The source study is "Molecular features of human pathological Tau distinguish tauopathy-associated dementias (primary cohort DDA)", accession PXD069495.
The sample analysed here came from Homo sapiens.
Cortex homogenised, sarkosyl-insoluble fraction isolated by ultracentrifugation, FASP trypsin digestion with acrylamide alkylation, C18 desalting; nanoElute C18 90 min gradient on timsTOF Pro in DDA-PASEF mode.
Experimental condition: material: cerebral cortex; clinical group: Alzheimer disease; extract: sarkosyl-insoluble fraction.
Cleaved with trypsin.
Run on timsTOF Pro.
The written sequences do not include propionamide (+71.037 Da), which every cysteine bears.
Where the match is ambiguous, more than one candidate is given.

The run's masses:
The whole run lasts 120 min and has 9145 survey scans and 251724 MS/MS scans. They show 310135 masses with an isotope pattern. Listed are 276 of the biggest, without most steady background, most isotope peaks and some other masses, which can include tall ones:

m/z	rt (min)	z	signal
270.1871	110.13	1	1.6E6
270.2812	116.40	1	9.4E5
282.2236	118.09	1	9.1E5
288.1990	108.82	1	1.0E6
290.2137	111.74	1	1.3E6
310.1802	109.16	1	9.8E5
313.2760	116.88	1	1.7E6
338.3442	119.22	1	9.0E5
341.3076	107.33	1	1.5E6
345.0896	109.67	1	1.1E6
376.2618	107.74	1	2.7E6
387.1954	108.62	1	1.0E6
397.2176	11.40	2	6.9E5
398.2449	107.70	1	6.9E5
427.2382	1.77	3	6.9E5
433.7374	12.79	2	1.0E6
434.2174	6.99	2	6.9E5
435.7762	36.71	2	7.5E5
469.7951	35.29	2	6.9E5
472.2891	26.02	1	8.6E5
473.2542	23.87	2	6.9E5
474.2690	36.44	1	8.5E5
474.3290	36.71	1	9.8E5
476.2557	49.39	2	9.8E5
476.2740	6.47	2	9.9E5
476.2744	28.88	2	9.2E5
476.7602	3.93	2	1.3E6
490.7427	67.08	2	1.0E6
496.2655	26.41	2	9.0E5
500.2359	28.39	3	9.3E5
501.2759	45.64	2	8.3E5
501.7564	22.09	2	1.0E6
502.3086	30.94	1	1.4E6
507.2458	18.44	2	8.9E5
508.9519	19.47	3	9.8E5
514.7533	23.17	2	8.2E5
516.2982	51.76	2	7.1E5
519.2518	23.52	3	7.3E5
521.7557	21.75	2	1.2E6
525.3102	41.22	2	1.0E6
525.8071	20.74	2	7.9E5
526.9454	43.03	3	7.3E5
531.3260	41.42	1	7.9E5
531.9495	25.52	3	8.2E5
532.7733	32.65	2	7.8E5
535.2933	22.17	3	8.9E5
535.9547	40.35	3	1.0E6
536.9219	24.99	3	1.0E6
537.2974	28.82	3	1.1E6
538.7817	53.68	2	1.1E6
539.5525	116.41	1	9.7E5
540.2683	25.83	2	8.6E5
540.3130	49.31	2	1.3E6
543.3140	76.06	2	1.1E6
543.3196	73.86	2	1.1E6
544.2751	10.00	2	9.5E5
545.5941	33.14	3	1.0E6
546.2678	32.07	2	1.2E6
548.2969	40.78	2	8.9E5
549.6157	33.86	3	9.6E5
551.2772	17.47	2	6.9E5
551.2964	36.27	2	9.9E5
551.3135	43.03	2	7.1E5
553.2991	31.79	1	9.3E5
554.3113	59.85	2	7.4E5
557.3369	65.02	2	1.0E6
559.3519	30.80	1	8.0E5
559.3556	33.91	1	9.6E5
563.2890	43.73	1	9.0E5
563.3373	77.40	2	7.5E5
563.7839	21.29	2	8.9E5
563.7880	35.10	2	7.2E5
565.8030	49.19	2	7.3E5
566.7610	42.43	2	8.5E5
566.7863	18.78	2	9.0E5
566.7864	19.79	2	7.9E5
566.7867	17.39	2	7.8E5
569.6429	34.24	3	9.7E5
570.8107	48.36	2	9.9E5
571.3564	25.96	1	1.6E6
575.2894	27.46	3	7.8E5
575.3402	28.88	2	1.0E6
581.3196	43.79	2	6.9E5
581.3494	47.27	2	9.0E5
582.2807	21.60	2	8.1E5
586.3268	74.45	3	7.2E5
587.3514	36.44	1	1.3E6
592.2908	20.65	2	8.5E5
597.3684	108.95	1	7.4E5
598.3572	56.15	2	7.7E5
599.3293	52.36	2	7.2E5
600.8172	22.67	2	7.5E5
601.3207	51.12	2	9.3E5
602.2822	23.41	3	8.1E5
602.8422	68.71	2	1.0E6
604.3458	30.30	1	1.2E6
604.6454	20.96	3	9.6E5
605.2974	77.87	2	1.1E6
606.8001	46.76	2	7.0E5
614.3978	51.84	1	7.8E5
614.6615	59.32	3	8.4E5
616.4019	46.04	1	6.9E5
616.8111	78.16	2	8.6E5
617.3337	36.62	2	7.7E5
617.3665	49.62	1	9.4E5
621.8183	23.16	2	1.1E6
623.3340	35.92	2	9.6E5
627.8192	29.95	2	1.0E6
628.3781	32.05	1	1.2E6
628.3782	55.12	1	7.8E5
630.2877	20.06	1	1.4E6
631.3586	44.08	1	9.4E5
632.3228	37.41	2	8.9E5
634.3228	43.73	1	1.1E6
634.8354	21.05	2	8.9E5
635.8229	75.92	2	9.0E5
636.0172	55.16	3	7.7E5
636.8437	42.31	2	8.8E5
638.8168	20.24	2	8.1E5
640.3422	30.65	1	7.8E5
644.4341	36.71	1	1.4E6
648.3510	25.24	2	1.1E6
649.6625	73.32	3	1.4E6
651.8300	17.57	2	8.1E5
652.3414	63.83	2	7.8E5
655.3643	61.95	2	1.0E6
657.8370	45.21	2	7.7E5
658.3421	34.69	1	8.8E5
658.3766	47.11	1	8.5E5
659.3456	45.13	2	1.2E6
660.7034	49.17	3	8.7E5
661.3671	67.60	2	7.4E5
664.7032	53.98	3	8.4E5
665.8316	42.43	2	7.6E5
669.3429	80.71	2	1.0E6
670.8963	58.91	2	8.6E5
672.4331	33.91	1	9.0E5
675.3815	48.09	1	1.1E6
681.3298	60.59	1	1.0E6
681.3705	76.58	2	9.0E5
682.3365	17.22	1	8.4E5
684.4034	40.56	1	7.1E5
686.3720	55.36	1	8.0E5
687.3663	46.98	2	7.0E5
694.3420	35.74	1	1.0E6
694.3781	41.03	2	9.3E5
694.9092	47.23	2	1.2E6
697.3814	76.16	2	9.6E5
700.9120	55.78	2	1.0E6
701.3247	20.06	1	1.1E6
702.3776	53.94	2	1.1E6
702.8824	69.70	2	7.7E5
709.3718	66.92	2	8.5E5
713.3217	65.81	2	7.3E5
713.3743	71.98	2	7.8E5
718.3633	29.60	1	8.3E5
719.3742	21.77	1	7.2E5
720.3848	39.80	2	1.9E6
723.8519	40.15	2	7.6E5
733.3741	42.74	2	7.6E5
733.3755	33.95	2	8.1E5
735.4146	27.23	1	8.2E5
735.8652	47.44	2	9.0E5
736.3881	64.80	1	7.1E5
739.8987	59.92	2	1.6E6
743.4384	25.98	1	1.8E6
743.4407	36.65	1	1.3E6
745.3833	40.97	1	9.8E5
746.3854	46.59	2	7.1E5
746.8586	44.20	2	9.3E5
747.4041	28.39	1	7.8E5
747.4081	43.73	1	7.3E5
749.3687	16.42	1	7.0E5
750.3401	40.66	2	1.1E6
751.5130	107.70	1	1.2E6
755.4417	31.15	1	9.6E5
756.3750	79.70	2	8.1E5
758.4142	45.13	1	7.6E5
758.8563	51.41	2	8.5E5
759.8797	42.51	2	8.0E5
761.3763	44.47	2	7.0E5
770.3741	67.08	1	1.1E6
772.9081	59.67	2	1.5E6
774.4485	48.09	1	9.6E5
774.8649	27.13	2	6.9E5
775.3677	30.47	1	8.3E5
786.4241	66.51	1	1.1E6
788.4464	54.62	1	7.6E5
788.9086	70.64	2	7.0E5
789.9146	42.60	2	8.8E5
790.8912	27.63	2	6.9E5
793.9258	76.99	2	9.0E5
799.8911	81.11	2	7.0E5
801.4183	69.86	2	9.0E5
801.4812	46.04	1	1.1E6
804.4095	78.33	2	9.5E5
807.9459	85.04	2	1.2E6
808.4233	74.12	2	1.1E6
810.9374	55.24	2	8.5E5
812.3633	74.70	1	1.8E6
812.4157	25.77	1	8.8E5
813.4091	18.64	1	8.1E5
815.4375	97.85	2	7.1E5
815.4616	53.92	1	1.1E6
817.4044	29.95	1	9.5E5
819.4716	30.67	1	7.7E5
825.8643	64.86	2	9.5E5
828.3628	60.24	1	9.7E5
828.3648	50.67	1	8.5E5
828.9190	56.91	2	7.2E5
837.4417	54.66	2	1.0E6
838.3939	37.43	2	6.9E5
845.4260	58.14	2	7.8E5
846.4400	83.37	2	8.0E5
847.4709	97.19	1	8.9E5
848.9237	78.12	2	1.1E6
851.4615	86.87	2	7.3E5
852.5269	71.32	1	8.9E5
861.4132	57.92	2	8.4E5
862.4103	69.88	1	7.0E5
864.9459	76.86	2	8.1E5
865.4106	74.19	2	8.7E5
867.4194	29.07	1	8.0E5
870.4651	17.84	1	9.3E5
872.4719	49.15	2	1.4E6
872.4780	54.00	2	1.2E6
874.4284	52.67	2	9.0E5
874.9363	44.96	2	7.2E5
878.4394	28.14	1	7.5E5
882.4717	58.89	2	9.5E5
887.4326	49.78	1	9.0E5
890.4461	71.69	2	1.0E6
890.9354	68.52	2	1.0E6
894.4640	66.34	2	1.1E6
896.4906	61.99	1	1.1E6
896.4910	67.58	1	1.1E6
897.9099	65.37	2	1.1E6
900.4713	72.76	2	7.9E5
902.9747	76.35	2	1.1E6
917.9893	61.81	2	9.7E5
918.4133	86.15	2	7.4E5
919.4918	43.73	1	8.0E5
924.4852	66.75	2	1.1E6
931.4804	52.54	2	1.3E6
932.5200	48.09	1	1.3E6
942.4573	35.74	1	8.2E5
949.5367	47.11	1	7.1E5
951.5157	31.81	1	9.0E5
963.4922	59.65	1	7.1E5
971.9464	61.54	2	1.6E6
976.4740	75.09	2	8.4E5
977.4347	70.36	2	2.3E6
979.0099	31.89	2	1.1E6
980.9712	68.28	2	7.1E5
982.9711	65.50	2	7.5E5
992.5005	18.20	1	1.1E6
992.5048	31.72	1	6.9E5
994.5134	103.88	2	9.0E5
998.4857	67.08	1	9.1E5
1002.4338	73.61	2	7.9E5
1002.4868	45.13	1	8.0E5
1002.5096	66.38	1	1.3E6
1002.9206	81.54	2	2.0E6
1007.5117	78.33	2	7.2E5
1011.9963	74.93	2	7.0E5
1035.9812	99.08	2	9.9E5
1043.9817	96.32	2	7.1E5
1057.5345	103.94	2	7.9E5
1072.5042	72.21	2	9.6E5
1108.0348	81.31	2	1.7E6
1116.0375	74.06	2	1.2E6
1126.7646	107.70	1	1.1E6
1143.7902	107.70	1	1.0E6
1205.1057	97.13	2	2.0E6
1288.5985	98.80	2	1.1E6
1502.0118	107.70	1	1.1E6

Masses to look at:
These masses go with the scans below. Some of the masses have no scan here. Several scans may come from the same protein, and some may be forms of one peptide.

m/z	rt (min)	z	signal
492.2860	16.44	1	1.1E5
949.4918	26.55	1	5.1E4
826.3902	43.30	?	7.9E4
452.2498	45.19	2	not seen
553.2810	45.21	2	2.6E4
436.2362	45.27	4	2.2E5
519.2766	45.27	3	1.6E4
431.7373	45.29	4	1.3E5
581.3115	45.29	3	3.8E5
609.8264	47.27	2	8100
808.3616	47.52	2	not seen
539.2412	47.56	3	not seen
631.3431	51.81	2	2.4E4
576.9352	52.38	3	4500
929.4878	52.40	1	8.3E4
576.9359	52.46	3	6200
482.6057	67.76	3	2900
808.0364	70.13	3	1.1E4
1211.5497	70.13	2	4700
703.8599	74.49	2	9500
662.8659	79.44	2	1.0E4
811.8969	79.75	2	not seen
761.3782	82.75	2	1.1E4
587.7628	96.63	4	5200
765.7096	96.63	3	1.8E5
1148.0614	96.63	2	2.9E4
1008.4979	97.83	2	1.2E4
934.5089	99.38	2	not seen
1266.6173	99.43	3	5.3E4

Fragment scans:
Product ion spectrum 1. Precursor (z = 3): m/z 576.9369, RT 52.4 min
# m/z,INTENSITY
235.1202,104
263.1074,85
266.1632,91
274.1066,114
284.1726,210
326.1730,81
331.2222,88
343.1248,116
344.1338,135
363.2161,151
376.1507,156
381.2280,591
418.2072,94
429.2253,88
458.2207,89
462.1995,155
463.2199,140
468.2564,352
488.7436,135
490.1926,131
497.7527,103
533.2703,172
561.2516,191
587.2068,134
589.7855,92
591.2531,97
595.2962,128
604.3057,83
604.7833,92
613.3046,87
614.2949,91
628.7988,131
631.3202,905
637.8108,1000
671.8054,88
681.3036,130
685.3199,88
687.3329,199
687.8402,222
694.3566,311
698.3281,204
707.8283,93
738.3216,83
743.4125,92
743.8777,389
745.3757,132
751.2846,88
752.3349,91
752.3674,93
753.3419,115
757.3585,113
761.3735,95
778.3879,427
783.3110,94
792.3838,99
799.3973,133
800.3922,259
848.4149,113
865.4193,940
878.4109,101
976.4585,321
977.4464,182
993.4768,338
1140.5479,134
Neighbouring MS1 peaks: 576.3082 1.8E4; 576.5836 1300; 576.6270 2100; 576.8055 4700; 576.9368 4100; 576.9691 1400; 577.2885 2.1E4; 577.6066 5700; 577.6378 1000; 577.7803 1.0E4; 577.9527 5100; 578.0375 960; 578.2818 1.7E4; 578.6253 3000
ID: LDSADSFQSFYSPHK, confident
Source protein: Syntaxin-binding protein 1 (STXBP1, P61764)
Annotated peaks: {"284.1726": "y2", "381.2280": "y3", "468.2564": "y4", "631.3202": "y5", "778.3879": "y6", "865.4193": "y7", "993.4768": "y8", "1140.5479": "y9", "614.2949": "y10(2+)", "671.8054": "y11(2+)", "266.1632": "y2-18", "363.2161": "y3-18", "613.3046": "y5-18", "976.4585": "y8-17", "698.3281": "y12-18(2+)"}

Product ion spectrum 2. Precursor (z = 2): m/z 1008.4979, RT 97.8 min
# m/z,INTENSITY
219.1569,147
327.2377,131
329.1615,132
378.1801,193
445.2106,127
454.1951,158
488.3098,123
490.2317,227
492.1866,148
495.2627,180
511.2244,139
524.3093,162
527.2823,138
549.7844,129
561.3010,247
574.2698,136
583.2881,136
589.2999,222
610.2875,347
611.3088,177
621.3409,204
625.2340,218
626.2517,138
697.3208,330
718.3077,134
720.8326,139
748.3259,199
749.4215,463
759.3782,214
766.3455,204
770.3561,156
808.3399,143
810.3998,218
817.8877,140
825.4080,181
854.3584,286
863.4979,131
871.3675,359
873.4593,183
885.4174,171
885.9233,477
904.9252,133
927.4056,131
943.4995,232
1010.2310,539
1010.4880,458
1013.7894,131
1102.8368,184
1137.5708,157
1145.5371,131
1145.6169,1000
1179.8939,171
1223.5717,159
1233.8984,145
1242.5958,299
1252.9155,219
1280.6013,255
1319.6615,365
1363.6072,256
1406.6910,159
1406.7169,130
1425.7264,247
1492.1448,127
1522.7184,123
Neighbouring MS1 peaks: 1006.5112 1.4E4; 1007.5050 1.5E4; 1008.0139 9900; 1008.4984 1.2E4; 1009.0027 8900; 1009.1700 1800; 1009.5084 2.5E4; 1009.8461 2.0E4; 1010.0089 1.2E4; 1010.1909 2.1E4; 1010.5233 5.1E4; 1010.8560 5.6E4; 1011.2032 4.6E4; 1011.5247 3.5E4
ID: VFFTDSCPDALFNELVK, likely
Source protein: Syntaxin-binding protein 1 (STXBP1, P61764), if the peptide is right
Annotated peaks: {"488.3098": "y4", "749.4215": "y6", "1145.6169": "y10", "1319.6615": "y11", "1406.6910": "y12", "885.4174": "y15(2+)", "495.2627": "b4", "610.2875": "b5", "697.3208": "b6", "871.3675": "b7"}

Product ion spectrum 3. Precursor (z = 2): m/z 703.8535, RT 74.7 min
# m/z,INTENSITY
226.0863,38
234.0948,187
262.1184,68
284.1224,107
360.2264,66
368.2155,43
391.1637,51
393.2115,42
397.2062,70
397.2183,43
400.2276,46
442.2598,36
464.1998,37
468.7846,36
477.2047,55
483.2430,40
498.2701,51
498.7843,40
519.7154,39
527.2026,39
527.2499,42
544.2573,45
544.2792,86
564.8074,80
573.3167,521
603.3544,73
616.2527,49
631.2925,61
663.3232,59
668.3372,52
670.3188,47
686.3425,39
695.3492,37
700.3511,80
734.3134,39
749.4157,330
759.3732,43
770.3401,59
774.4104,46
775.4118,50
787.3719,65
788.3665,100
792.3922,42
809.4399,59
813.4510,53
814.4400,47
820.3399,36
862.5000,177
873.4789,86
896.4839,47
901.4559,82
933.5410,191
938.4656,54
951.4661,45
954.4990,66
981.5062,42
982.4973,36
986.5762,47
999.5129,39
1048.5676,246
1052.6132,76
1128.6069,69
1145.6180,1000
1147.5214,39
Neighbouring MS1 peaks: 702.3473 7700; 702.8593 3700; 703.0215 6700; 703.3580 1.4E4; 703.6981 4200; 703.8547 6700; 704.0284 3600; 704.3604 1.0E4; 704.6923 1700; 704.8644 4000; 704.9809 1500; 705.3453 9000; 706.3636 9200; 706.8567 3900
ID: SCPDALFNELVK, probable
Source protein: Syntaxin-binding protein 1 (STXBP1, P61764)
Annotated peaks: {"749.4157": "y6", "862.5000": "y7", "933.5410": "y8", "1048.5676": "y9", "1145.6180": "y10", "573.3167": "y10(2+)", "1128.6069": "y10-17", "564.8074": "y10-17(2+)", "234.0948": "a2", "695.3492": "precursor-17(2+)", "262.1184": "FN internal", "284.1224": "PDA internal", "391.1637": "FNE internal", "397.2062": "PDAL internal", "544.2792": "PDALF internal"}

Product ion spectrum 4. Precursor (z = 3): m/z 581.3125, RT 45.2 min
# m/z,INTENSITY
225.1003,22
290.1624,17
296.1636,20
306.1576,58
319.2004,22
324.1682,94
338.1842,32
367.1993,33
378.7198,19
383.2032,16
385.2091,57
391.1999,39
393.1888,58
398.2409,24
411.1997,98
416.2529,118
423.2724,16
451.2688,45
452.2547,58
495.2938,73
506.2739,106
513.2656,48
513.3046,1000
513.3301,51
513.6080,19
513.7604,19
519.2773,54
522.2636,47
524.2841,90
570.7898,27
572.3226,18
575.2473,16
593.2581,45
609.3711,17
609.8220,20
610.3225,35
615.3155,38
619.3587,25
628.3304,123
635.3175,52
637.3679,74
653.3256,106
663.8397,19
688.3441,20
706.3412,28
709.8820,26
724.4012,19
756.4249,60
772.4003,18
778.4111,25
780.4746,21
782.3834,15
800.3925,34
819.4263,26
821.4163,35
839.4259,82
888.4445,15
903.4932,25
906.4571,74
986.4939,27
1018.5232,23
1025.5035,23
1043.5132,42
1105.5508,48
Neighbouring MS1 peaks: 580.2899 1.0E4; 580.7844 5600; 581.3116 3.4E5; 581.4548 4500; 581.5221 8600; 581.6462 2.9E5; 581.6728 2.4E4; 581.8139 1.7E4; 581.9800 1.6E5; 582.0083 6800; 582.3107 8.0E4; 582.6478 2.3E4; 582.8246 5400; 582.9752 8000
ID: SVHSLISDFKDPPTAK, confident
Source protein: Syntaxin-binding protein 1 (STXBP1, P61764)
Annotated peaks: {"319.2004": "y3", "416.2529": "y4", "513.3046": "y5", "628.3304": "y6", "756.4249": "y7", "378.7198": "y7(2+)", "903.4932": "y8", "452.2547": "y8(2+)", "1018.5232": "y9", "1105.5508": "y10", "609.8220": "y11(2+)", "709.8820": "y13(2+)", "778.4111": "y14(2+)", "519.2773": "y14(3+)", "324.1682": "b3", "411.1997": "b4", "524.2841": "b5", "637.3679": "b6", "724.4012": "b7", "839.4259": "b8", "986.4939": "b9", "615.3155": "b11(2+)", "663.8397": "b12(2+)", "398.2409": "y4-18", "495.2938": "y5-18", "610.3225": "y6-18", "819.4263": "y15-17(2+)", "306.1576": "b3-18", "393.1888": "b4-18", "506.2739": "b5-18", "619.3587": "b6-18", "821.4163": "b8-18", "383.2032": "a4", "609.3711": "a6", "225.1003": "HS internal", "296.1636": "PPT internal", "338.1842": "HSL internal", "367.1993": "PPTA internal", "391.1999": "DFK internal", "451.2688": "HSLI internal"}

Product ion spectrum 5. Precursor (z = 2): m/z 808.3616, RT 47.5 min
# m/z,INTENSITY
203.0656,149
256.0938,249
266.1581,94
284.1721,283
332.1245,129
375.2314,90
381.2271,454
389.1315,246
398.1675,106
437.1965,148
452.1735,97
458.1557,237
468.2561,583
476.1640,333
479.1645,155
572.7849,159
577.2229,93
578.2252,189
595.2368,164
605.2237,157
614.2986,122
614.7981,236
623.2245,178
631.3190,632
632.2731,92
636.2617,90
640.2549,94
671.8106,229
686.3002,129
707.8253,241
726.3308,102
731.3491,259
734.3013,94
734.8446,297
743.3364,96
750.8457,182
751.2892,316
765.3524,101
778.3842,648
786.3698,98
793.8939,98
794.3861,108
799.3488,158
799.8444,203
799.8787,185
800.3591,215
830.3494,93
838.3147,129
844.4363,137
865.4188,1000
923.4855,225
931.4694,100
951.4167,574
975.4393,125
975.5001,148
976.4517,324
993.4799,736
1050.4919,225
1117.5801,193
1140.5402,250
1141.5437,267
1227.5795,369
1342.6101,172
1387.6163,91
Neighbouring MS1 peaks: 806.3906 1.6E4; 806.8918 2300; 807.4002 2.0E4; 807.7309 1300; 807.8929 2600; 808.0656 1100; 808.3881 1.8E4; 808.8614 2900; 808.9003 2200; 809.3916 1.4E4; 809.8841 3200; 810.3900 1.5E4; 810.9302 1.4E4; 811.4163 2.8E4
Relative to scan 1, the neutral mass is about 113.08 Da lighter. Recurring here: that scan's y4, y5, y6, y7, y8, y9, y10(2+) and y11(2+).
ID: DSADSFQSFYSPHK, confident
Source protein: Syntaxin-binding protein 1 (STXBP1, P61764)
Annotated peaks: {"284.1721": "y2", "381.2271": "y3", "468.2561": "y4", "631.3190": "y5", "778.3842": "y6", "865.4188": "y7", "993.4799": "y8", "1140.5402": "y9", "1227.5795": "y10", "614.2986": "y10(2+)", "1342.6101": "y11", "671.8106": "y11(2+)", "750.8457": "y13(2+)", "203.0656": "b2", "389.1315": "b4", "476.1640": "b5", "623.2245": "b6", "751.2892": "b7", "838.3147": "b8", "976.4517": "y8-17", "256.0938": "b3-18", "458.1557": "b5-18", "605.2237": "b6-18", "595.2368": "a6", "799.3488": "precursor-18(2+)", "799.8444": "precursor-17(2+)", "1141.5437": "y9 M+1"}

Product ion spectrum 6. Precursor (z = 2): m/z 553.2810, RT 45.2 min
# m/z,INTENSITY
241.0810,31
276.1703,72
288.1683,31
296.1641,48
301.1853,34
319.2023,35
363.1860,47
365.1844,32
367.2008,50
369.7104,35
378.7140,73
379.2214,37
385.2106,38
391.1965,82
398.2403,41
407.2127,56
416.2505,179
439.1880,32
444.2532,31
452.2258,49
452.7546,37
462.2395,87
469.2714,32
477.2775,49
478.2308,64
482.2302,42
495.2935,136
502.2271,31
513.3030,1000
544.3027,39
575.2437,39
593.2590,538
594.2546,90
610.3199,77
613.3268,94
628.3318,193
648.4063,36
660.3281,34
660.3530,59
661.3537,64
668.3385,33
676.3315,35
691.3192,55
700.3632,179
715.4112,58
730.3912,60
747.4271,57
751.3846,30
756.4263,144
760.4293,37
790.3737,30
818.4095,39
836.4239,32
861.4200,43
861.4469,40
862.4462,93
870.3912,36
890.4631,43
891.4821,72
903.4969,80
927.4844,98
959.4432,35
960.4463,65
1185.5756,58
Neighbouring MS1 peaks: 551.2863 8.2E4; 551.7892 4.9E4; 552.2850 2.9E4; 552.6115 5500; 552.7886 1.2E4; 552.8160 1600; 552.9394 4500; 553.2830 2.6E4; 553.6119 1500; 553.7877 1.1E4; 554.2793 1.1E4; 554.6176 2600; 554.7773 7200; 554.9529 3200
Compared with scan 4, the neutral mass is about 636.37 Da lighter. The peaks in common include that scan's y3, y4, y5, y6, y7, y7(2+) and y8.
ID: SDFKDPPTAK, confident
Source protein: Syntaxin-binding protein 1 (STXBP1, P61764)
Annotated peaks: {"319.2023": "y3", "416.2505": "y4", "513.3030": "y5", "628.3318": "y6", "756.4263": "y7", "378.7140": "y7(2+)", "903.4969": "y8", "478.2308": "b4", "593.2590": "b5", "959.4432": "b9", "301.1853": "y3-18", "398.2403": "y4-18", "495.2935": "y5-18", "610.3199": "y6-18", "369.7104": "y7-18(2+)", "575.2437": "b5-18", "870.3912": "b8-18", "276.1703": "FK internal", "367.2008": "PPTA internal", "391.1965": "DFK internal"}

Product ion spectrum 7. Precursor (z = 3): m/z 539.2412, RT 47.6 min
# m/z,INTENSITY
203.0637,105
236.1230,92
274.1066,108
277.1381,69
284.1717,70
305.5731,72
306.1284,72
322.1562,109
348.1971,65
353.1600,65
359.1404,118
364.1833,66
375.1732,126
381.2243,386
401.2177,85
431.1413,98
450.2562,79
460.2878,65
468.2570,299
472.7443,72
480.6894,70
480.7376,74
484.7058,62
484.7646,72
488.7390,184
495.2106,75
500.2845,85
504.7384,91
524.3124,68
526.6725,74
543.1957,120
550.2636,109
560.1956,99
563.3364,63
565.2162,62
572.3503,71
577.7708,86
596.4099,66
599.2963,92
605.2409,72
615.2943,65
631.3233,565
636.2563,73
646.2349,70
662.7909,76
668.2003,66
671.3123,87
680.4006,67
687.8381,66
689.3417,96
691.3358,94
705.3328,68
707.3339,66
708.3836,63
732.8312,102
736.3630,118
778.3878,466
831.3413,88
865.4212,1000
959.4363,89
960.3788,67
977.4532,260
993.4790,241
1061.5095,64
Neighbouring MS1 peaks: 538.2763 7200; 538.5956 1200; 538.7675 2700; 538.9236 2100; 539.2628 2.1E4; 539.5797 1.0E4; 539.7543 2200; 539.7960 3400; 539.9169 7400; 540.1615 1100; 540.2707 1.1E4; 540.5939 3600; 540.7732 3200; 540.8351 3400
The same neutral mass as scan 5, at another charge and at about the same time. Recurring here: that scan's b2, y2, y3, y4, y5, y6, y7 and y8.
ID: DSADSFQSFYSPHK, confident
Source protein: Syntaxin-binding protein 1 (STXBP1, P61764)
Annotated peaks: {"284.1717": "y2", "381.2243": "y3", "468.2570": "y4", "631.3233": "y5", "778.3878": "y6", "865.4212": "y7", "993.4790": "y8", "203.0637": "b2", "274.1066": "b3"}

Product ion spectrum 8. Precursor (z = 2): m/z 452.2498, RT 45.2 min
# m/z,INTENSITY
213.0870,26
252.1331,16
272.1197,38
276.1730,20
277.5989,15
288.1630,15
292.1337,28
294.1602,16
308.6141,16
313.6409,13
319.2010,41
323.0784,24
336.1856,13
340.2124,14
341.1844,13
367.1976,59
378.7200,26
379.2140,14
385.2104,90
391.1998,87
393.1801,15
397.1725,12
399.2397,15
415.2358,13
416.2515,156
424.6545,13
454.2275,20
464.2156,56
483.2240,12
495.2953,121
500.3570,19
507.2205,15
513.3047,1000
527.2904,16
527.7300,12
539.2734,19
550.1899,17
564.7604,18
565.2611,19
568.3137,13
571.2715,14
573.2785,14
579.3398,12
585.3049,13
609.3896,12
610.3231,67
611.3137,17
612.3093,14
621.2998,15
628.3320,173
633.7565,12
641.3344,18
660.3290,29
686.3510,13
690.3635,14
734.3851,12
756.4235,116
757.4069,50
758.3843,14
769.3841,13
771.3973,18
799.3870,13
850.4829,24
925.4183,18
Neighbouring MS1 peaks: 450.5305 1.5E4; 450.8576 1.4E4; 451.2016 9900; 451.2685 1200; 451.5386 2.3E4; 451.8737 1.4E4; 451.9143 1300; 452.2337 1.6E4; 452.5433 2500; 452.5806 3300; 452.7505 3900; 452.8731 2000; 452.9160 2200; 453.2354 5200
Compared with scan 6, the neutral mass is about 202.06 Da lighter. Recurring here: scan 6's y3, y4, y5, y6, y7 and y7(2+). Shifted by that mass: that scan's b4 to 276.1730 (b2 here), b5 to 391.1998 (b3 here).
ID: FKDPPTAK, confident
Source protein: Syntaxin-binding protein 1 (STXBP1, P61764)
Annotated peaks: {"319.2010": "y3", "416.2515": "y4", "513.3047": "y5", "628.3320": "y6", "756.4235": "y7", "378.7200": "y7(2+)", "276.1730": "b2", "391.1998": "b3", "585.3049": "b5", "686.3510": "b6", "495.2953": "y5-18", "610.3231": "y6-18", "611.3137": "y6-17", "213.0870": "DP internal", "341.1844": "KDP internal", "367.1976": "PPTA internal"}

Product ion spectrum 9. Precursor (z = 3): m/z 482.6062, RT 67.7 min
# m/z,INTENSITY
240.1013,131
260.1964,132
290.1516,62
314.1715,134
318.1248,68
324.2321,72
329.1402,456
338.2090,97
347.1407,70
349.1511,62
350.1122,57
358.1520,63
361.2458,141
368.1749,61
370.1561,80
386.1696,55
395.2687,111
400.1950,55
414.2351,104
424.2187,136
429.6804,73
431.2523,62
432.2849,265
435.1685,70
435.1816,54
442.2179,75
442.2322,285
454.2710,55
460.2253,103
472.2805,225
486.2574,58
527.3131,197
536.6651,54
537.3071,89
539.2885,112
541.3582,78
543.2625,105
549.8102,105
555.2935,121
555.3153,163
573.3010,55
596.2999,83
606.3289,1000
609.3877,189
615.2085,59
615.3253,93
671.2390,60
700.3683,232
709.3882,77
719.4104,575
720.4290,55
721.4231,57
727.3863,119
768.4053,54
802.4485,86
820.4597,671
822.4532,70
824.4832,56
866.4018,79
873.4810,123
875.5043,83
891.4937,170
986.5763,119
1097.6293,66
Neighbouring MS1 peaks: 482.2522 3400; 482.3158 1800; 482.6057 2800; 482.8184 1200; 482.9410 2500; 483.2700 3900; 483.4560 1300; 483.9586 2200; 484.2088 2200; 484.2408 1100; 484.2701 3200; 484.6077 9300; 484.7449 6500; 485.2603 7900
ID: LAEQIATLCATLK, confident
Source protein: Syntaxin-binding protein 1 (STXBP1, P61764)
Annotated peaks: {"260.1964": "y2", "361.2458": "y3", "432.2849": "y4", "606.3289": "y5", "719.4104": "y6", "820.4597": "y7", "891.4937": "y8", "314.1715": "b3", "442.2322": "b4", "555.3153": "b5", "727.3863": "b7", "802.4485": "y7-18", "873.4810": "y8-18", "986.5763": "y9-18", "424.2187": "b4-18", "537.3071": "b5-18", "709.3882": "b7-18", "414.2351": "a4", "347.1407": "CAT internal", "460.2253": "ATLC internal"}

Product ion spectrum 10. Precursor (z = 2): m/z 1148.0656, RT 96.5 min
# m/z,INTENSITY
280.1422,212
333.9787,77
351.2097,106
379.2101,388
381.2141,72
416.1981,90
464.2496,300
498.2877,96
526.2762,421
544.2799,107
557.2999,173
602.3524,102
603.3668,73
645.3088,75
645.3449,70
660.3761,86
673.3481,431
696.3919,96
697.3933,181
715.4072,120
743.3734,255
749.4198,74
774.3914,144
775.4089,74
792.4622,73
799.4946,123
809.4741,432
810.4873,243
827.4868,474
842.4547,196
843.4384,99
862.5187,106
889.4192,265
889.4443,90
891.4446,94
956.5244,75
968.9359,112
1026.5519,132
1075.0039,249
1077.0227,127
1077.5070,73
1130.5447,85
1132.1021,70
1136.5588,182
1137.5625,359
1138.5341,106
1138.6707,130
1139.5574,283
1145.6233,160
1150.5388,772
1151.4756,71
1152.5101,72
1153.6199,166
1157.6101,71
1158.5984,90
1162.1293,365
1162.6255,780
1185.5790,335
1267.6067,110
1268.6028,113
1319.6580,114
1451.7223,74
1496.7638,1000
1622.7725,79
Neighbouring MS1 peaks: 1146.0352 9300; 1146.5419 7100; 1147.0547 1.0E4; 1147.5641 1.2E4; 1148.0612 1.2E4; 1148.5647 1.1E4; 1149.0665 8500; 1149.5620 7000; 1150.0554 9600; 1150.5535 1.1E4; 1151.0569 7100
Relative to scan 3, this peptide measures about 888.42 Da heavier. Recurring here: scan 3's y6, y7 and y10.
ID: AAHVFFTDSCPDALFNELVK, confident
Source protein: Syntaxin-binding protein 1 (STXBP1, P61764)
Annotated peaks: {"602.3524": "y5", "749.4198": "y6", "862.5187": "y7", "1145.6233": "y10", "1319.6580": "y11", "1622.7725": "y14", "1077.0227": "y18(2+)", "280.1422": "b3", "379.2101": "b4", "526.2762": "b5", "673.3481": "b6", "774.3914": "b7", "889.4192": "b8", "968.9359": "b17(2+)", "1075.0039": "b19(2+)", "1139.5574": "precursor-17(2+)", "544.2799": "PDALF internal"}
Apparently also in the isolation window: WLDTQVVLAMPYDTPVPGYK [z=2] - y4 464.2496, y6 660.3761, b6 743.3734, y10 1136.5588, b10 1157.6101, y11 1267.6067, y13 1451.7223

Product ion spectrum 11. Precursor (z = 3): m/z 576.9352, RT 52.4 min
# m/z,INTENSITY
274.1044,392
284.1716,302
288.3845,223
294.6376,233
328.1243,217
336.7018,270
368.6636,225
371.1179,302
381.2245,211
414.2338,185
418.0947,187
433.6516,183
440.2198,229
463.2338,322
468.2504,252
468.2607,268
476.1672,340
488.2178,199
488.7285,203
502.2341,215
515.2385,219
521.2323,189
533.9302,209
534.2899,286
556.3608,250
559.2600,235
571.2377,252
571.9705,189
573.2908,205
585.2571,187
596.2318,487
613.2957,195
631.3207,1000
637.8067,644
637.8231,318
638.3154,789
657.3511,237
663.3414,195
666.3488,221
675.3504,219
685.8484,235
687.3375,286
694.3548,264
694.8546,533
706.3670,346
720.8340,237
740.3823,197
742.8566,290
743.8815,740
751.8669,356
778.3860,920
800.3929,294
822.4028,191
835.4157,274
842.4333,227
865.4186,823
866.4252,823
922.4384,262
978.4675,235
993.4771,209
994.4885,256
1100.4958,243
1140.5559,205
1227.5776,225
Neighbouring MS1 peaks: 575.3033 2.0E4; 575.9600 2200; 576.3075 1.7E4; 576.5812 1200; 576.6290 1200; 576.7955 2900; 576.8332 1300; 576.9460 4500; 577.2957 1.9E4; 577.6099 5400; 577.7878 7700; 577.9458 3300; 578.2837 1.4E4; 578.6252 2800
Same precursor as scan 1 and at about the same time. Shared peaks include that scan's y2, y3, y4, y5, y6, y7, y8 and y9.
ID: LDSADSFQSFYSPHK, confident
Source protein: Syntaxin-binding protein 1 (STXBP1, P61764)
Annotated peaks: {"284.1716": "y2", "381.2245": "y3", "468.2607": "y4", "631.3207": "y5", "778.3860": "y6", "865.4186": "y7", "993.4771": "y8", "1140.5559": "y9", "1227.5776": "y10", "488.7285": "y8-17(2+)", "571.2377": "b6-18", "274.1044": "DSA internal", "866.4252": "y7 M+1", "994.4885": "y8 M+1"}

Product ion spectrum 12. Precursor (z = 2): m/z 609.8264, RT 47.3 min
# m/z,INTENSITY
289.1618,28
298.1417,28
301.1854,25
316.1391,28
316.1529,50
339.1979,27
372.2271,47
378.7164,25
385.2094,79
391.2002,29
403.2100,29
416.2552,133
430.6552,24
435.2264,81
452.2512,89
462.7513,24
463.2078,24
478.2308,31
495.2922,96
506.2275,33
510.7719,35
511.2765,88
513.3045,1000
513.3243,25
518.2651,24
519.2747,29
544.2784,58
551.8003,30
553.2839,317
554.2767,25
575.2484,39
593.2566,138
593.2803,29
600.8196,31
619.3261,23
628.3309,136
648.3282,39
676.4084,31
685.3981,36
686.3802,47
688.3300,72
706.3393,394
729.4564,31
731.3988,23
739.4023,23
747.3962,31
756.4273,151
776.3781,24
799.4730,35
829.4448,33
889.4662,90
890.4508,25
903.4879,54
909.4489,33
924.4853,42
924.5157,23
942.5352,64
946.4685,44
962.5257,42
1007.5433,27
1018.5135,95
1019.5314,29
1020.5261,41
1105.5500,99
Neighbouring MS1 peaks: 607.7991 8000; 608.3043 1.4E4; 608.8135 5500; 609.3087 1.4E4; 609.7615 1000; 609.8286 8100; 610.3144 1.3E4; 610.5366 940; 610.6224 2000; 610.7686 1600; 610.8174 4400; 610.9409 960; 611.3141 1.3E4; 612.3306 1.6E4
Compared with scan 6, this peptide measures about 113.09 Da heavier. The peaks in common include scan 6's y4, y5, y6, y7, y7(2+) and y8. Moved by the same mass: scan 6's b5 to 706.3393 (b6 here).
ID: ISDFKDPPTAK, confident
Source protein: Syntaxin-binding protein 1 (STXBP1, P61764)
Annotated peaks: {"416.2552": "y4", "513.3045": "y5", "628.3309": "y6", "756.4273": "y7", "378.7164": "y7(2+)", "903.4879": "y8", "452.2512": "y8(2+)", "1018.5135": "y9", "1105.5500": "y10", "553.2839": "y10(2+)", "316.1529": "b3", "706.3393": "b6", "301.1854": "y3-18", "495.2922": "y5-18", "739.4023": "y7-17", "544.2784": "y10-18(2+)", "298.1417": "b3-18", "688.3300": "b6-18", "600.8196": "precursor-18(2+)", "391.2002": "DFK internal", "478.2308": "SDFK internal", "506.2275": "DFKD internal"}

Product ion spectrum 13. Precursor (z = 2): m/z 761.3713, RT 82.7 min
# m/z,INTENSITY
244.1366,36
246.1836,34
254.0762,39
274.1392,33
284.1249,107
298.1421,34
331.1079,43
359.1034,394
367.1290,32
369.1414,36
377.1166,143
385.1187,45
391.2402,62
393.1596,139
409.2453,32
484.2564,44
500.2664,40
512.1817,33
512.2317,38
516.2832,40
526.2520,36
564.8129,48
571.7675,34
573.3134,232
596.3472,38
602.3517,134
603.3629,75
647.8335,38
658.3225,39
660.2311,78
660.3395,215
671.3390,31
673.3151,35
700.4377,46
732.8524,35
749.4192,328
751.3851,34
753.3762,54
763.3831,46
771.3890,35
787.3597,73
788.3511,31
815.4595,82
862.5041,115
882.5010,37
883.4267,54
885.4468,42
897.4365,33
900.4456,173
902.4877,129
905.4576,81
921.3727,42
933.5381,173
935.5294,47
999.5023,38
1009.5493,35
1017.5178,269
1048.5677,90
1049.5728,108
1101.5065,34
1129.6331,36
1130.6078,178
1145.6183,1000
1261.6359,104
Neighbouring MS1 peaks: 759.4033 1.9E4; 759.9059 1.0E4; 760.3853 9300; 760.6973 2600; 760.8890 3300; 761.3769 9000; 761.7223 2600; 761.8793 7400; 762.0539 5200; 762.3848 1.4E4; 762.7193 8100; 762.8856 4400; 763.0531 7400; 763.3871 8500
Relative to scan 3, this peptide measures about 115.04 Da heavier. Shared peaks include that scan's y6, y7, y8, y9, y10 and y10(2+).
ID: DSCPDALFNELVK, confident
Source protein: Syntaxin-binding protein 1 (STXBP1, P61764)
Annotated peaks: {"246.1836": "y2", "602.3517": "y5", "749.4192": "y6", "862.5041": "y7", "933.5381": "y8", "1048.5677": "y9", "1145.6183": "y10", "573.3134": "y10(2+)", "660.3395": "y11(2+)", "377.1166": "b3", "660.2311": "b6", "359.1034": "b3-18", "284.1249": "PDA internal", "658.3225": "PDALFN internal", "1049.5728": "y9 M+1"}

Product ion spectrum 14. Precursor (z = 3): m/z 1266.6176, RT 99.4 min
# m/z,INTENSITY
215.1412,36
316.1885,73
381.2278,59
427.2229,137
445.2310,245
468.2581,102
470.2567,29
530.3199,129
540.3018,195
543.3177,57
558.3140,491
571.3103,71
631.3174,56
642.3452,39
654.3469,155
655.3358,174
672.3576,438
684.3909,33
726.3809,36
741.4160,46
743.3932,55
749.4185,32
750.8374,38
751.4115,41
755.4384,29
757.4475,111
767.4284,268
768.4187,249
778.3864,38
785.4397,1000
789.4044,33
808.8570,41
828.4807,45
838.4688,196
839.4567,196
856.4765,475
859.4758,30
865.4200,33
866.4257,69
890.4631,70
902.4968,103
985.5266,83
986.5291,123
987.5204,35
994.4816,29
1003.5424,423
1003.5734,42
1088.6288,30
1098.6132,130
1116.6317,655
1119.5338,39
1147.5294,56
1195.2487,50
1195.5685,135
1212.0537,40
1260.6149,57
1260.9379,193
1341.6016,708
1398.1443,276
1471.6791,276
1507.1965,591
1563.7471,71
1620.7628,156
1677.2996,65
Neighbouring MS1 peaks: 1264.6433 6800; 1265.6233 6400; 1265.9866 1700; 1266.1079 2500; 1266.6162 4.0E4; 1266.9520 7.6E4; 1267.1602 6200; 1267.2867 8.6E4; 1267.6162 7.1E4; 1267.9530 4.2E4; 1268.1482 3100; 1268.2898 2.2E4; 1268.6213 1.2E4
Relative to scan 1, the neutral mass is about 2069.04 Da heavier. Recurring here: scan 1's y3, y4, y5, y6 and y7.
ID: TLTEINIAFLPYESQVYSLDSADSFQSFYSPHK, probable
Source protein: Syntaxin-binding protein 1 (STXBP1, P61764)
Annotated peaks: {"381.2278": "y3", "468.2581": "y4", "631.3174": "y5", "778.3864": "y6", "865.4200": "y7", "750.8374": "y13(2+)", "1341.6016": "y23(2+)", "1398.1443": "y24(2+)", "1471.6791": "y25(2+)", "1507.1965": "y26(2+)", "1563.7471": "y27(2+)", "1620.7628": "y28(2+)", "1677.2996": "y29(2+)", "215.1412": "b2", "316.1885": "b3", "445.2310": "b4", "558.3140": "b5", "672.3576": "b6", "785.4397": "b7", "856.4765": "b8", "1003.5424": "b9", "1116.6317": "b10", "427.2229": "b4-18", "540.3018": "b5-18", "654.3469": "b6-18", "655.3358": "b6-17", "767.4284": "b7-18", "768.4187": "b7-17", "838.4688": "b8-18", "839.4567": "b8-17", "985.5266": "b9-18", "986.5291": "b9-17", "1098.6132": "b10-18", "530.3199": "a5", "757.4475": "a7", "828.4807": "a8", "1088.6288": "a10", "1260.6149": "precursor-18(3+)", "1260.9379": "precursor-17(3+)"}

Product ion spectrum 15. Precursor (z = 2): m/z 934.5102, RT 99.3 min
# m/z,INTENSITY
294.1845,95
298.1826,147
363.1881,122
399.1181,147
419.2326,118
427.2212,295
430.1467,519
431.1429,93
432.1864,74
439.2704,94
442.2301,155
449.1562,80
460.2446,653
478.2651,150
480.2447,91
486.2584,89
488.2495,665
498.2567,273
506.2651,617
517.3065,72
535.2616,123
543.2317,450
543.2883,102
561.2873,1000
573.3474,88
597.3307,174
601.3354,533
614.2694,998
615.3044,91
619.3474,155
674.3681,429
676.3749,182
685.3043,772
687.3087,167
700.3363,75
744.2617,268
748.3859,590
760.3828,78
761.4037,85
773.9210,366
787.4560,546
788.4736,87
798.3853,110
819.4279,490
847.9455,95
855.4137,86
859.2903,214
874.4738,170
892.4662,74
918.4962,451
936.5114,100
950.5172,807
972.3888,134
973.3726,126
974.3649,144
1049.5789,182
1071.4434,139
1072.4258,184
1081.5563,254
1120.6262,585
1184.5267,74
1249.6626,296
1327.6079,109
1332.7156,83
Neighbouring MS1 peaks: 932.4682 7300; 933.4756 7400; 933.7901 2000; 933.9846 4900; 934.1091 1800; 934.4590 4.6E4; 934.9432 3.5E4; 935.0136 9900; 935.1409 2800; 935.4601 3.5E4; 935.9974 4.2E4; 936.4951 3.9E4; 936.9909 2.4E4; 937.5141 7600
ID: [Glu->pyro-Glu]-EPLPSLEAVYLITPSEK, likely
Source protein: Syntaxin-binding protein 1 (STXBP1, P61764), if the peptide is right
Annotated peaks: {"363.1881": "y3", "460.2446": "y4", "561.2873": "y5", "674.3681": "y6", "787.4560": "y7", "950.5172": "y8", "1049.5789": "y9", "1120.6262": "y10", "1249.6626": "y11", "773.9210": "y14(2+)", "419.2326": "b4", "506.2651": "b5", "619.3474": "b6", "748.3859": "b7", "819.4279": "b8", "918.4962": "b9", "1081.5563": "b10", "442.2301": "y4-18", "488.2495": "b5-18", "601.3354": "b6-18", "294.1845": "a3", "478.2651": "a5", "427.2212": "PSLE internal", "498.2567": "PSLEA internal"}

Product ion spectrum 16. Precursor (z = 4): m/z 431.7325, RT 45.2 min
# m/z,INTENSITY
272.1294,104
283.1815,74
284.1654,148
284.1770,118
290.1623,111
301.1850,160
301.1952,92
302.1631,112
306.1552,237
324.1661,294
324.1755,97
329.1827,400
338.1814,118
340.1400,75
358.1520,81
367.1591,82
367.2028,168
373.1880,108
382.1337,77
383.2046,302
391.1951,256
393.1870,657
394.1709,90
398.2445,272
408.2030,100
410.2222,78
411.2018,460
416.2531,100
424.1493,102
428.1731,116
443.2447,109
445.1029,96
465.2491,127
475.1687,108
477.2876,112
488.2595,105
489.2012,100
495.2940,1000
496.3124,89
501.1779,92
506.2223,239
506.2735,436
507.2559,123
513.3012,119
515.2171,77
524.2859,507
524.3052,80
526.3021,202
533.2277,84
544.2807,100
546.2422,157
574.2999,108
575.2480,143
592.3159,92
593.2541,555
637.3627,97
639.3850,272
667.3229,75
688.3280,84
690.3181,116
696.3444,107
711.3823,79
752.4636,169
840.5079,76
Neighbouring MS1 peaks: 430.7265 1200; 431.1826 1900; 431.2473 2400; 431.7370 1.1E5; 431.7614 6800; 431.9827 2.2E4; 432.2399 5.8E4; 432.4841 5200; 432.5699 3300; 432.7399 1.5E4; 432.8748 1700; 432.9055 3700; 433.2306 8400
ID: unknown

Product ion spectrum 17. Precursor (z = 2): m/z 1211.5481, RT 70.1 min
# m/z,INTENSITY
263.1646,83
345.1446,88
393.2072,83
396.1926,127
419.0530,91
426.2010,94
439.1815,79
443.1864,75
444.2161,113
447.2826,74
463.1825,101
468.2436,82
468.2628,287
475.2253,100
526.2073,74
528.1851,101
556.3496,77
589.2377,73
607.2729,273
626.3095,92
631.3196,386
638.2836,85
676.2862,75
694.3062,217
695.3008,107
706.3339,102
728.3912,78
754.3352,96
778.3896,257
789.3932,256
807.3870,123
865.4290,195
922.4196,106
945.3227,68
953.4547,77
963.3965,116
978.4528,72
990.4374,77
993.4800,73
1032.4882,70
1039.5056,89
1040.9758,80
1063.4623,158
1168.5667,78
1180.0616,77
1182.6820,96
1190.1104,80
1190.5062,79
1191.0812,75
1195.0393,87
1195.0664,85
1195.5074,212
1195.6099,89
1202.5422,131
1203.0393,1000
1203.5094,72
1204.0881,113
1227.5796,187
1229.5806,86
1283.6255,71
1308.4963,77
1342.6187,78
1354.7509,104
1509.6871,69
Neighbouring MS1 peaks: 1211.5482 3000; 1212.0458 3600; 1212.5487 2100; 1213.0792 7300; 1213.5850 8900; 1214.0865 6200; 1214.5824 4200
Against scan 1, this peptide measures about 693.29 Da heavier. Recurring here: that scan's y4, y5, y6, y7 and y8.
ID: ESQVYSLDSADSFQSFYSPHK, confident
Source protein: Syntaxin-binding protein 1 (STXBP1, P61764)
Annotated peaks: {"468.2628": "y4", "631.3196": "y5", "778.3896": "y6", "865.4290": "y7", "993.4800": "y8", "1227.5796": "y10", "1342.6187": "y11", "345.1446": "b3", "444.2161": "b4", "607.2729": "b5", "694.3062": "b6", "807.3870": "b7", "922.4196": "b8", "1195.5074": "b11", "426.2010": "b4-18", "676.2862": "b6-18", "789.3932": "b7-18", "1063.4623": "b10-17", "1202.5422": "precursor-18(2+)", "1203.0393": "precursor-17(2+)"}

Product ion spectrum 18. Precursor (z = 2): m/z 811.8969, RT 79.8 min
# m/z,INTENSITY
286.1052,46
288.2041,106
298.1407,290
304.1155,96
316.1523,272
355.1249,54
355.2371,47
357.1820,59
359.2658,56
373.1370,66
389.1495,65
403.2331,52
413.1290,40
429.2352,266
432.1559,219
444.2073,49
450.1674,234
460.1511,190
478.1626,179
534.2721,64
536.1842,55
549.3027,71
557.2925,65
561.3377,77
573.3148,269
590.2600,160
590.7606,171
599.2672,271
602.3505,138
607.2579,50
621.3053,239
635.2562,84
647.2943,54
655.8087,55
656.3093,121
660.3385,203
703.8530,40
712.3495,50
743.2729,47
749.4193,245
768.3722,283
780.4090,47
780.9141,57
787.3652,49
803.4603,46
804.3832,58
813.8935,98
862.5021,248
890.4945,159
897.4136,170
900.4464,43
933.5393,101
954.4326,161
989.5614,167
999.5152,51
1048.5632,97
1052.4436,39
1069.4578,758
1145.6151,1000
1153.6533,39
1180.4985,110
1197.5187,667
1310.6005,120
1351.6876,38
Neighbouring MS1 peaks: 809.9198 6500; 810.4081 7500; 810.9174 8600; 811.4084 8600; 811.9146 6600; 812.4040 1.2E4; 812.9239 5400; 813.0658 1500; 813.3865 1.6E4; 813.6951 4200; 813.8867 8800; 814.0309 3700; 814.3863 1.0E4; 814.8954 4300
Against scan 13, the neutral mass is about 101.05 Da heavier. Shared peaks include that scan's y5, y6, y7, y8, y9, y10, y10(2+) and y11(2+). Shifted by that mass: that scan's b3 to 478.1626 (b4 here).
ID: TDSCPDALFNELVK, confident
Source protein: Syntaxin-binding protein 1 (STXBP1, P61764)
Annotated peaks: {"359.2658": "y3", "602.3505": "y5", "749.4193": "y6", "862.5021": "y7", "933.5393": "y8", "1048.5632": "y9", "1145.6151": "y10", "573.3148": "y10(2+)", "660.3385": "y11(2+)", "703.8530": "y12(2+)", "304.1155": "b3", "478.1626": "b4", "286.1052": "b3-18", "460.1511": "b4-18", "743.2729": "b7-18", "450.1674": "a4"}

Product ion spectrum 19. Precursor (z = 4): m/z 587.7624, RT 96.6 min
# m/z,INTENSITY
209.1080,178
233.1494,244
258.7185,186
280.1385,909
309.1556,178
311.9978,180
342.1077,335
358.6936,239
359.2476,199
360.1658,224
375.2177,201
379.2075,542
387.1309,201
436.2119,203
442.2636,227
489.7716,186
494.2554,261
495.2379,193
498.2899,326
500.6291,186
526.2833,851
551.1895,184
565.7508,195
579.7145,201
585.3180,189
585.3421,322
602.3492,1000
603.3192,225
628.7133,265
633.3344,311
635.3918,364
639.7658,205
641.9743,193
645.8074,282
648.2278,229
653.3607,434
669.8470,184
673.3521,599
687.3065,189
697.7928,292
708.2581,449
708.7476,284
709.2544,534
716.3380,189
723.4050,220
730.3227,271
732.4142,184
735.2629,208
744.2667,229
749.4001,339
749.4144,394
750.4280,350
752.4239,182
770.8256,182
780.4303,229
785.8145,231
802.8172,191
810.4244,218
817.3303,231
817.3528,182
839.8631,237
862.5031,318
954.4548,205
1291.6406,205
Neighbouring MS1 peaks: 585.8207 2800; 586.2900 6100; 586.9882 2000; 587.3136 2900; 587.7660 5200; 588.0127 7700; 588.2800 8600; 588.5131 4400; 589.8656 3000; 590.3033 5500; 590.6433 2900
ID: AAHVFFTDSCPDALFNELVK with an iron(III) ion in place of three protons (+52.911 Da); the site is not settled, possible
Source protein: Syntaxin-binding protein 1 (STXBP1, P61764), if the peptide is right
Annotated peaks: {"602.3492": "y5", "749.4144": "y6", "375.2177": "y6(2+)", "862.5031": "y7", "730.3227": "y12(2+)", "280.1385": "b3", "379.2075": "b4", "526.2833": "b5", "673.3521": "b6", "708.2581": "b12(2+)", "585.3180": "y5-17", "436.2119": "b8-18(2+)"}

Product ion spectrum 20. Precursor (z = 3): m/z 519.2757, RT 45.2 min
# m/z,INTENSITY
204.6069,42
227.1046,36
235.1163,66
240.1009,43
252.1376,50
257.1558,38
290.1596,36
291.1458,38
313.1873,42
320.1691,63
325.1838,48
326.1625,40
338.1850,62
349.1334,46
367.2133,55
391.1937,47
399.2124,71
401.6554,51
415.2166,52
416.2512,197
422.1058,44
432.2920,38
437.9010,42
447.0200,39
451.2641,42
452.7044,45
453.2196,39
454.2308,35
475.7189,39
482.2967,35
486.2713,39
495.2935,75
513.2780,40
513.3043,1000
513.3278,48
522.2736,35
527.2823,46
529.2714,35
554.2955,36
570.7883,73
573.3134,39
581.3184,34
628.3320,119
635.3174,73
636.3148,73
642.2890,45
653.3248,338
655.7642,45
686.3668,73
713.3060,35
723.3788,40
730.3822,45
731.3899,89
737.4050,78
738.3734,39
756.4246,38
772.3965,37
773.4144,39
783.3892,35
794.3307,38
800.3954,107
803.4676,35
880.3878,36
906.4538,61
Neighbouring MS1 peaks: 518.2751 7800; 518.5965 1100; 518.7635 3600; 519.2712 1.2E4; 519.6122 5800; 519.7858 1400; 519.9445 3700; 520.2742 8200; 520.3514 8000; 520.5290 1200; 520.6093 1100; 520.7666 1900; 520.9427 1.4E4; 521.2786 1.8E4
Compared with scan 4, the neutral mass is about 186.11 Da lighter. The peaks in common include that scan's y4, y5, y6 and y7. Shifted by that mass, divided by the ion's charge: that scan's b6 to 451.2641 (b4 here), b8 to 653.3248 (b6 here), b9 to 800.3954 (b7 here), b12(2+) to 570.7883 (b10(2+) here).
ID: HSLISDFKDPPTAK, confident
Source protein: Syntaxin-binding protein 1 (STXBP1, P61764)
Annotated peaks: {"416.2512": "y4", "513.3043": "y5", "257.1558": "y5(2+)", "628.3320": "y6", "756.4246": "y7", "338.1850": "b3", "451.2641": "b4", "653.3248": "b6", "800.3954": "b7", "570.7883": "b10(2+)", "495.2935": "y5-18", "320.1691": "b3-18", "635.3174": "b6-18", "772.3965": "a7", "513.2780": "precursor-18(3+)"}

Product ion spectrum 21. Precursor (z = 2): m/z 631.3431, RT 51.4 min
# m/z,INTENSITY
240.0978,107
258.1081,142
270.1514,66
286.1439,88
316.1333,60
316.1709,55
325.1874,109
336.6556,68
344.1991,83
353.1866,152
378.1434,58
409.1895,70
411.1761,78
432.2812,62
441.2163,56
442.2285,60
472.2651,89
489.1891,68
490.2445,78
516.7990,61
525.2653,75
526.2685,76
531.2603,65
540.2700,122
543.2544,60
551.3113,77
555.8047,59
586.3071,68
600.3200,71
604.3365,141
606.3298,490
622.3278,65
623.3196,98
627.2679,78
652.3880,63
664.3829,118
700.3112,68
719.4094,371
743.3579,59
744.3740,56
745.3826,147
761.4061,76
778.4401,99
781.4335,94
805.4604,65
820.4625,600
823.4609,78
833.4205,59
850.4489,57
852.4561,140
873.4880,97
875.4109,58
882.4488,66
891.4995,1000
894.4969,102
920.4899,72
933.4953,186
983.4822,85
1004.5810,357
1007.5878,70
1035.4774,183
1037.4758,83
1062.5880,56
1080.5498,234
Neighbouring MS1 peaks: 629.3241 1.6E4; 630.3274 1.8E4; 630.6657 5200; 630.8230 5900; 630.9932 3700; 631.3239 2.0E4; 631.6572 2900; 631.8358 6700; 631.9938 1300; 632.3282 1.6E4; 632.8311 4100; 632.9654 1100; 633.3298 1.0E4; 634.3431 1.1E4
Relative to scan 9, the neutral mass is about 184.13 Da lighter. Shared peaks include that scan's y4, y5, y6, y7 and y8. Shifted by that mass: scan 9's b4 to 258.1081 (b2 here).
ID: EQIATLCATLK, confident
Source protein: Syntaxin-binding protein 1 (STXBP1, P61764)
Annotated peaks: {"432.2812": "y4", "606.3298": "y5", "719.4094": "y6", "820.4625": "y7", "891.4995": "y8", "1004.5810": "y9", "258.1081": "b2", "442.2285": "b4", "873.4880": "y8-18", "240.0978": "b2-18", "353.1866": "b3-18", "525.2653": "b5-18"}

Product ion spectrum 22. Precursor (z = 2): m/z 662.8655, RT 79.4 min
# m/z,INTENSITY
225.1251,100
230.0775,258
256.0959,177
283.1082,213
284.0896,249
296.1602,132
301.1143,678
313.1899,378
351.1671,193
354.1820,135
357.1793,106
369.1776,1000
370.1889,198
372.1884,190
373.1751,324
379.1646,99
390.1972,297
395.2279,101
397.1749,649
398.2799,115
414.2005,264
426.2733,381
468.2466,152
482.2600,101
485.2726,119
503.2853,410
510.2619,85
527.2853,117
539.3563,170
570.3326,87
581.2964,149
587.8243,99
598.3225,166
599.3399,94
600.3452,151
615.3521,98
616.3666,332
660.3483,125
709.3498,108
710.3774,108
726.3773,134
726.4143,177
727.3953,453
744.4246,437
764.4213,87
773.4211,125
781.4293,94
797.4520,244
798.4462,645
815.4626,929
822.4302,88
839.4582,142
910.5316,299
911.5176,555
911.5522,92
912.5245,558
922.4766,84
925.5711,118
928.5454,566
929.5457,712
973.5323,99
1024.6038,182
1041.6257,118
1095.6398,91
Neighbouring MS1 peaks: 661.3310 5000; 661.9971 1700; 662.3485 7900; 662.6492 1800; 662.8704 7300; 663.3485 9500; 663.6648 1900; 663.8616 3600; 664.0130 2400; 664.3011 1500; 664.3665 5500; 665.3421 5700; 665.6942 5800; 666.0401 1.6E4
ID: no reliable match

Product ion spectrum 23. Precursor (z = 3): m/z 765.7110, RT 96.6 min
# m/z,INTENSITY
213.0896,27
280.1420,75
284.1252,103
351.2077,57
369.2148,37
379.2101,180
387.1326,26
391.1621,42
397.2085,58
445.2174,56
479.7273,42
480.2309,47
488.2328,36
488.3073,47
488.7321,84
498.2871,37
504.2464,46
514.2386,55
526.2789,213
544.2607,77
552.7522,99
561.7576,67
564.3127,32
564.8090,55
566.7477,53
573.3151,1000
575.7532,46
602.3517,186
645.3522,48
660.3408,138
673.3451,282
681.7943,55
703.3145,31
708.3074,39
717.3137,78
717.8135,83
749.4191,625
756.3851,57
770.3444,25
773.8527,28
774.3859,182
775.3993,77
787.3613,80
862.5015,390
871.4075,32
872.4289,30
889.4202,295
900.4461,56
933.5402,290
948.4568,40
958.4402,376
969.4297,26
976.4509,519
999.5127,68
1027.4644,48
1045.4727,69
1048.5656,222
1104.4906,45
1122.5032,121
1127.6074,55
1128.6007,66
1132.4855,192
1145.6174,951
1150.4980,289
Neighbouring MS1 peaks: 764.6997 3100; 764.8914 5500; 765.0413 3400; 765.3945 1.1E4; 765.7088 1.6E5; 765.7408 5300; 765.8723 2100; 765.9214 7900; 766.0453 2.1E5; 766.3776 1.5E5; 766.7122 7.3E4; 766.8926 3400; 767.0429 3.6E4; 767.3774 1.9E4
The same neutral mass as scan 10, at another charge and at about the same time. Shared peaks include that scan's b5, b6, b7, b8, y5, y6, y7 and y10.
ID: AAHVFFTDSCPDALFNELVK, confident
Source protein: Syntaxin-binding protein 1 (STXBP1, P61764)
Annotated peaks: {"488.3073": "y4", "602.3517": "y5", "749.4191": "y6", "862.5015": "y7", "933.5402": "y8", "1048.5656": "y9", "1145.6174": "y10", "573.3151": "y10(2+)", "660.3408": "y11(2+)", "280.1420": "b3", "379.2101": "b4", "526.2789": "b5", "673.3451": "b6", "774.3859": "b7", "889.4202": "b8", "445.2174": "b8(2+)", "976.4509": "b9", "488.7321": "b9(2+)", "1150.4980": "b10", "575.7532": "b10(2+)", "681.7943": "b12(2+)", "717.3137": "b13(2+)", "773.8527": "b14(2+)", "1127.6074": "y10-18", "1128.6007": "y10-17", "564.3127": "y10-18(2+)", "756.3851": "b7-18", "871.4075": "b8-18", "958.4402": "b9-18", "479.7273": "b9-18(2+)", "1132.4855": "b10-18", "566.7477": "b10-18(2+)", "708.3074": "b13-18(2+)", "645.3522": "a6", "948.4568": "a9", "1122.5032": "a10", "284.1252": "PDA internal", "387.1326": "CPD internal", "391.1621": "FNE internal", "397.2085": "PDAL internal", "504.2464": "LFNE internal", "480.2309": "b9-18(2+) M+1", "717.8135": "b13(2+) M+1"}

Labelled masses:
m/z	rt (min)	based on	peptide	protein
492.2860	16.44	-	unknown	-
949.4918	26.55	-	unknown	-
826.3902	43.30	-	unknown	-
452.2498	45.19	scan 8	FKDPPTAK	STXBP1
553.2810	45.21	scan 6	SDFKDPPTAK	STXBP1
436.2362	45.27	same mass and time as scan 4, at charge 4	SVHSLISDFKDPPTAK	STXBP1
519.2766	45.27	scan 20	HSLISDFKDPPTAK	STXBP1
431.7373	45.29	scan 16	unknown	-
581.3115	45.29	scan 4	SVHSLISDFKDPPTAK	STXBP1
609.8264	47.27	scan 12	ISDFKDPPTAK	STXBP1
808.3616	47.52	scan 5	DSADSFQSFYSPHK	STXBP1
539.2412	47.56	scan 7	DSADSFQSFYSPHK	STXBP1
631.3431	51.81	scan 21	EQIATLCATLK	STXBP1
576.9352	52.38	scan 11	LDSADSFQSFYSPHK	STXBP1
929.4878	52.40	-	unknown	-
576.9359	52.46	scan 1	LDSADSFQSFYSPHK	STXBP1
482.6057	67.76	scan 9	LAEQIATLCATLK	STXBP1
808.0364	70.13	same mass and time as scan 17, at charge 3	ESQVYSLDSADSFQSFYSPHK	STXBP1
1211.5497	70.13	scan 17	ESQVYSLDSADSFQSFYSPHK	STXBP1
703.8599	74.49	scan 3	SCPDALFNELVK	STXBP1
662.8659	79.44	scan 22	unknown	-
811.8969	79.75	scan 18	TDSCPDALFNELVK	STXBP1
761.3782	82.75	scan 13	DSCPDALFNELVK	STXBP1
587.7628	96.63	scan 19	AAHVFFTDSCPDALFNELVK plus an iron(III) ion in place of three protons (+52.911 Da), site not determined (only a guess)	STXBP1, if the peptide is right
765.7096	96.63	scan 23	AAHVFFTDSCPDALFNELVK	STXBP1
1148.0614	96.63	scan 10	AAHVFFTDSCPDALFNELVK	STXBP1
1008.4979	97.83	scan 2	VFFTDSCPDALFNELVK (uncertain)	STXBP1, if the peptide is right
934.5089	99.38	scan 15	[Glu->pyro-Glu]-EPLPSLEAVYLITPSEK (uncertain)	STXBP1, if the peptide is right
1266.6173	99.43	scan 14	TLTEINIAFLPYESQVYSLDSADSFQSFYSPHK	STXBP1

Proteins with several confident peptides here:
- Scans 1, 3, 4, 5, 6, 7, 8, 9, 10, 11, 12, 13, 14, 17, 18, 20, 21 and 23: 15 peptides of Syntaxin-binding protein 1 (STXBP1, P61764). These scans cover residues 83-98, 101-120, 129-161 and 172-184 of its 594 residues. Scans 2, 15 and 19 may belong here too.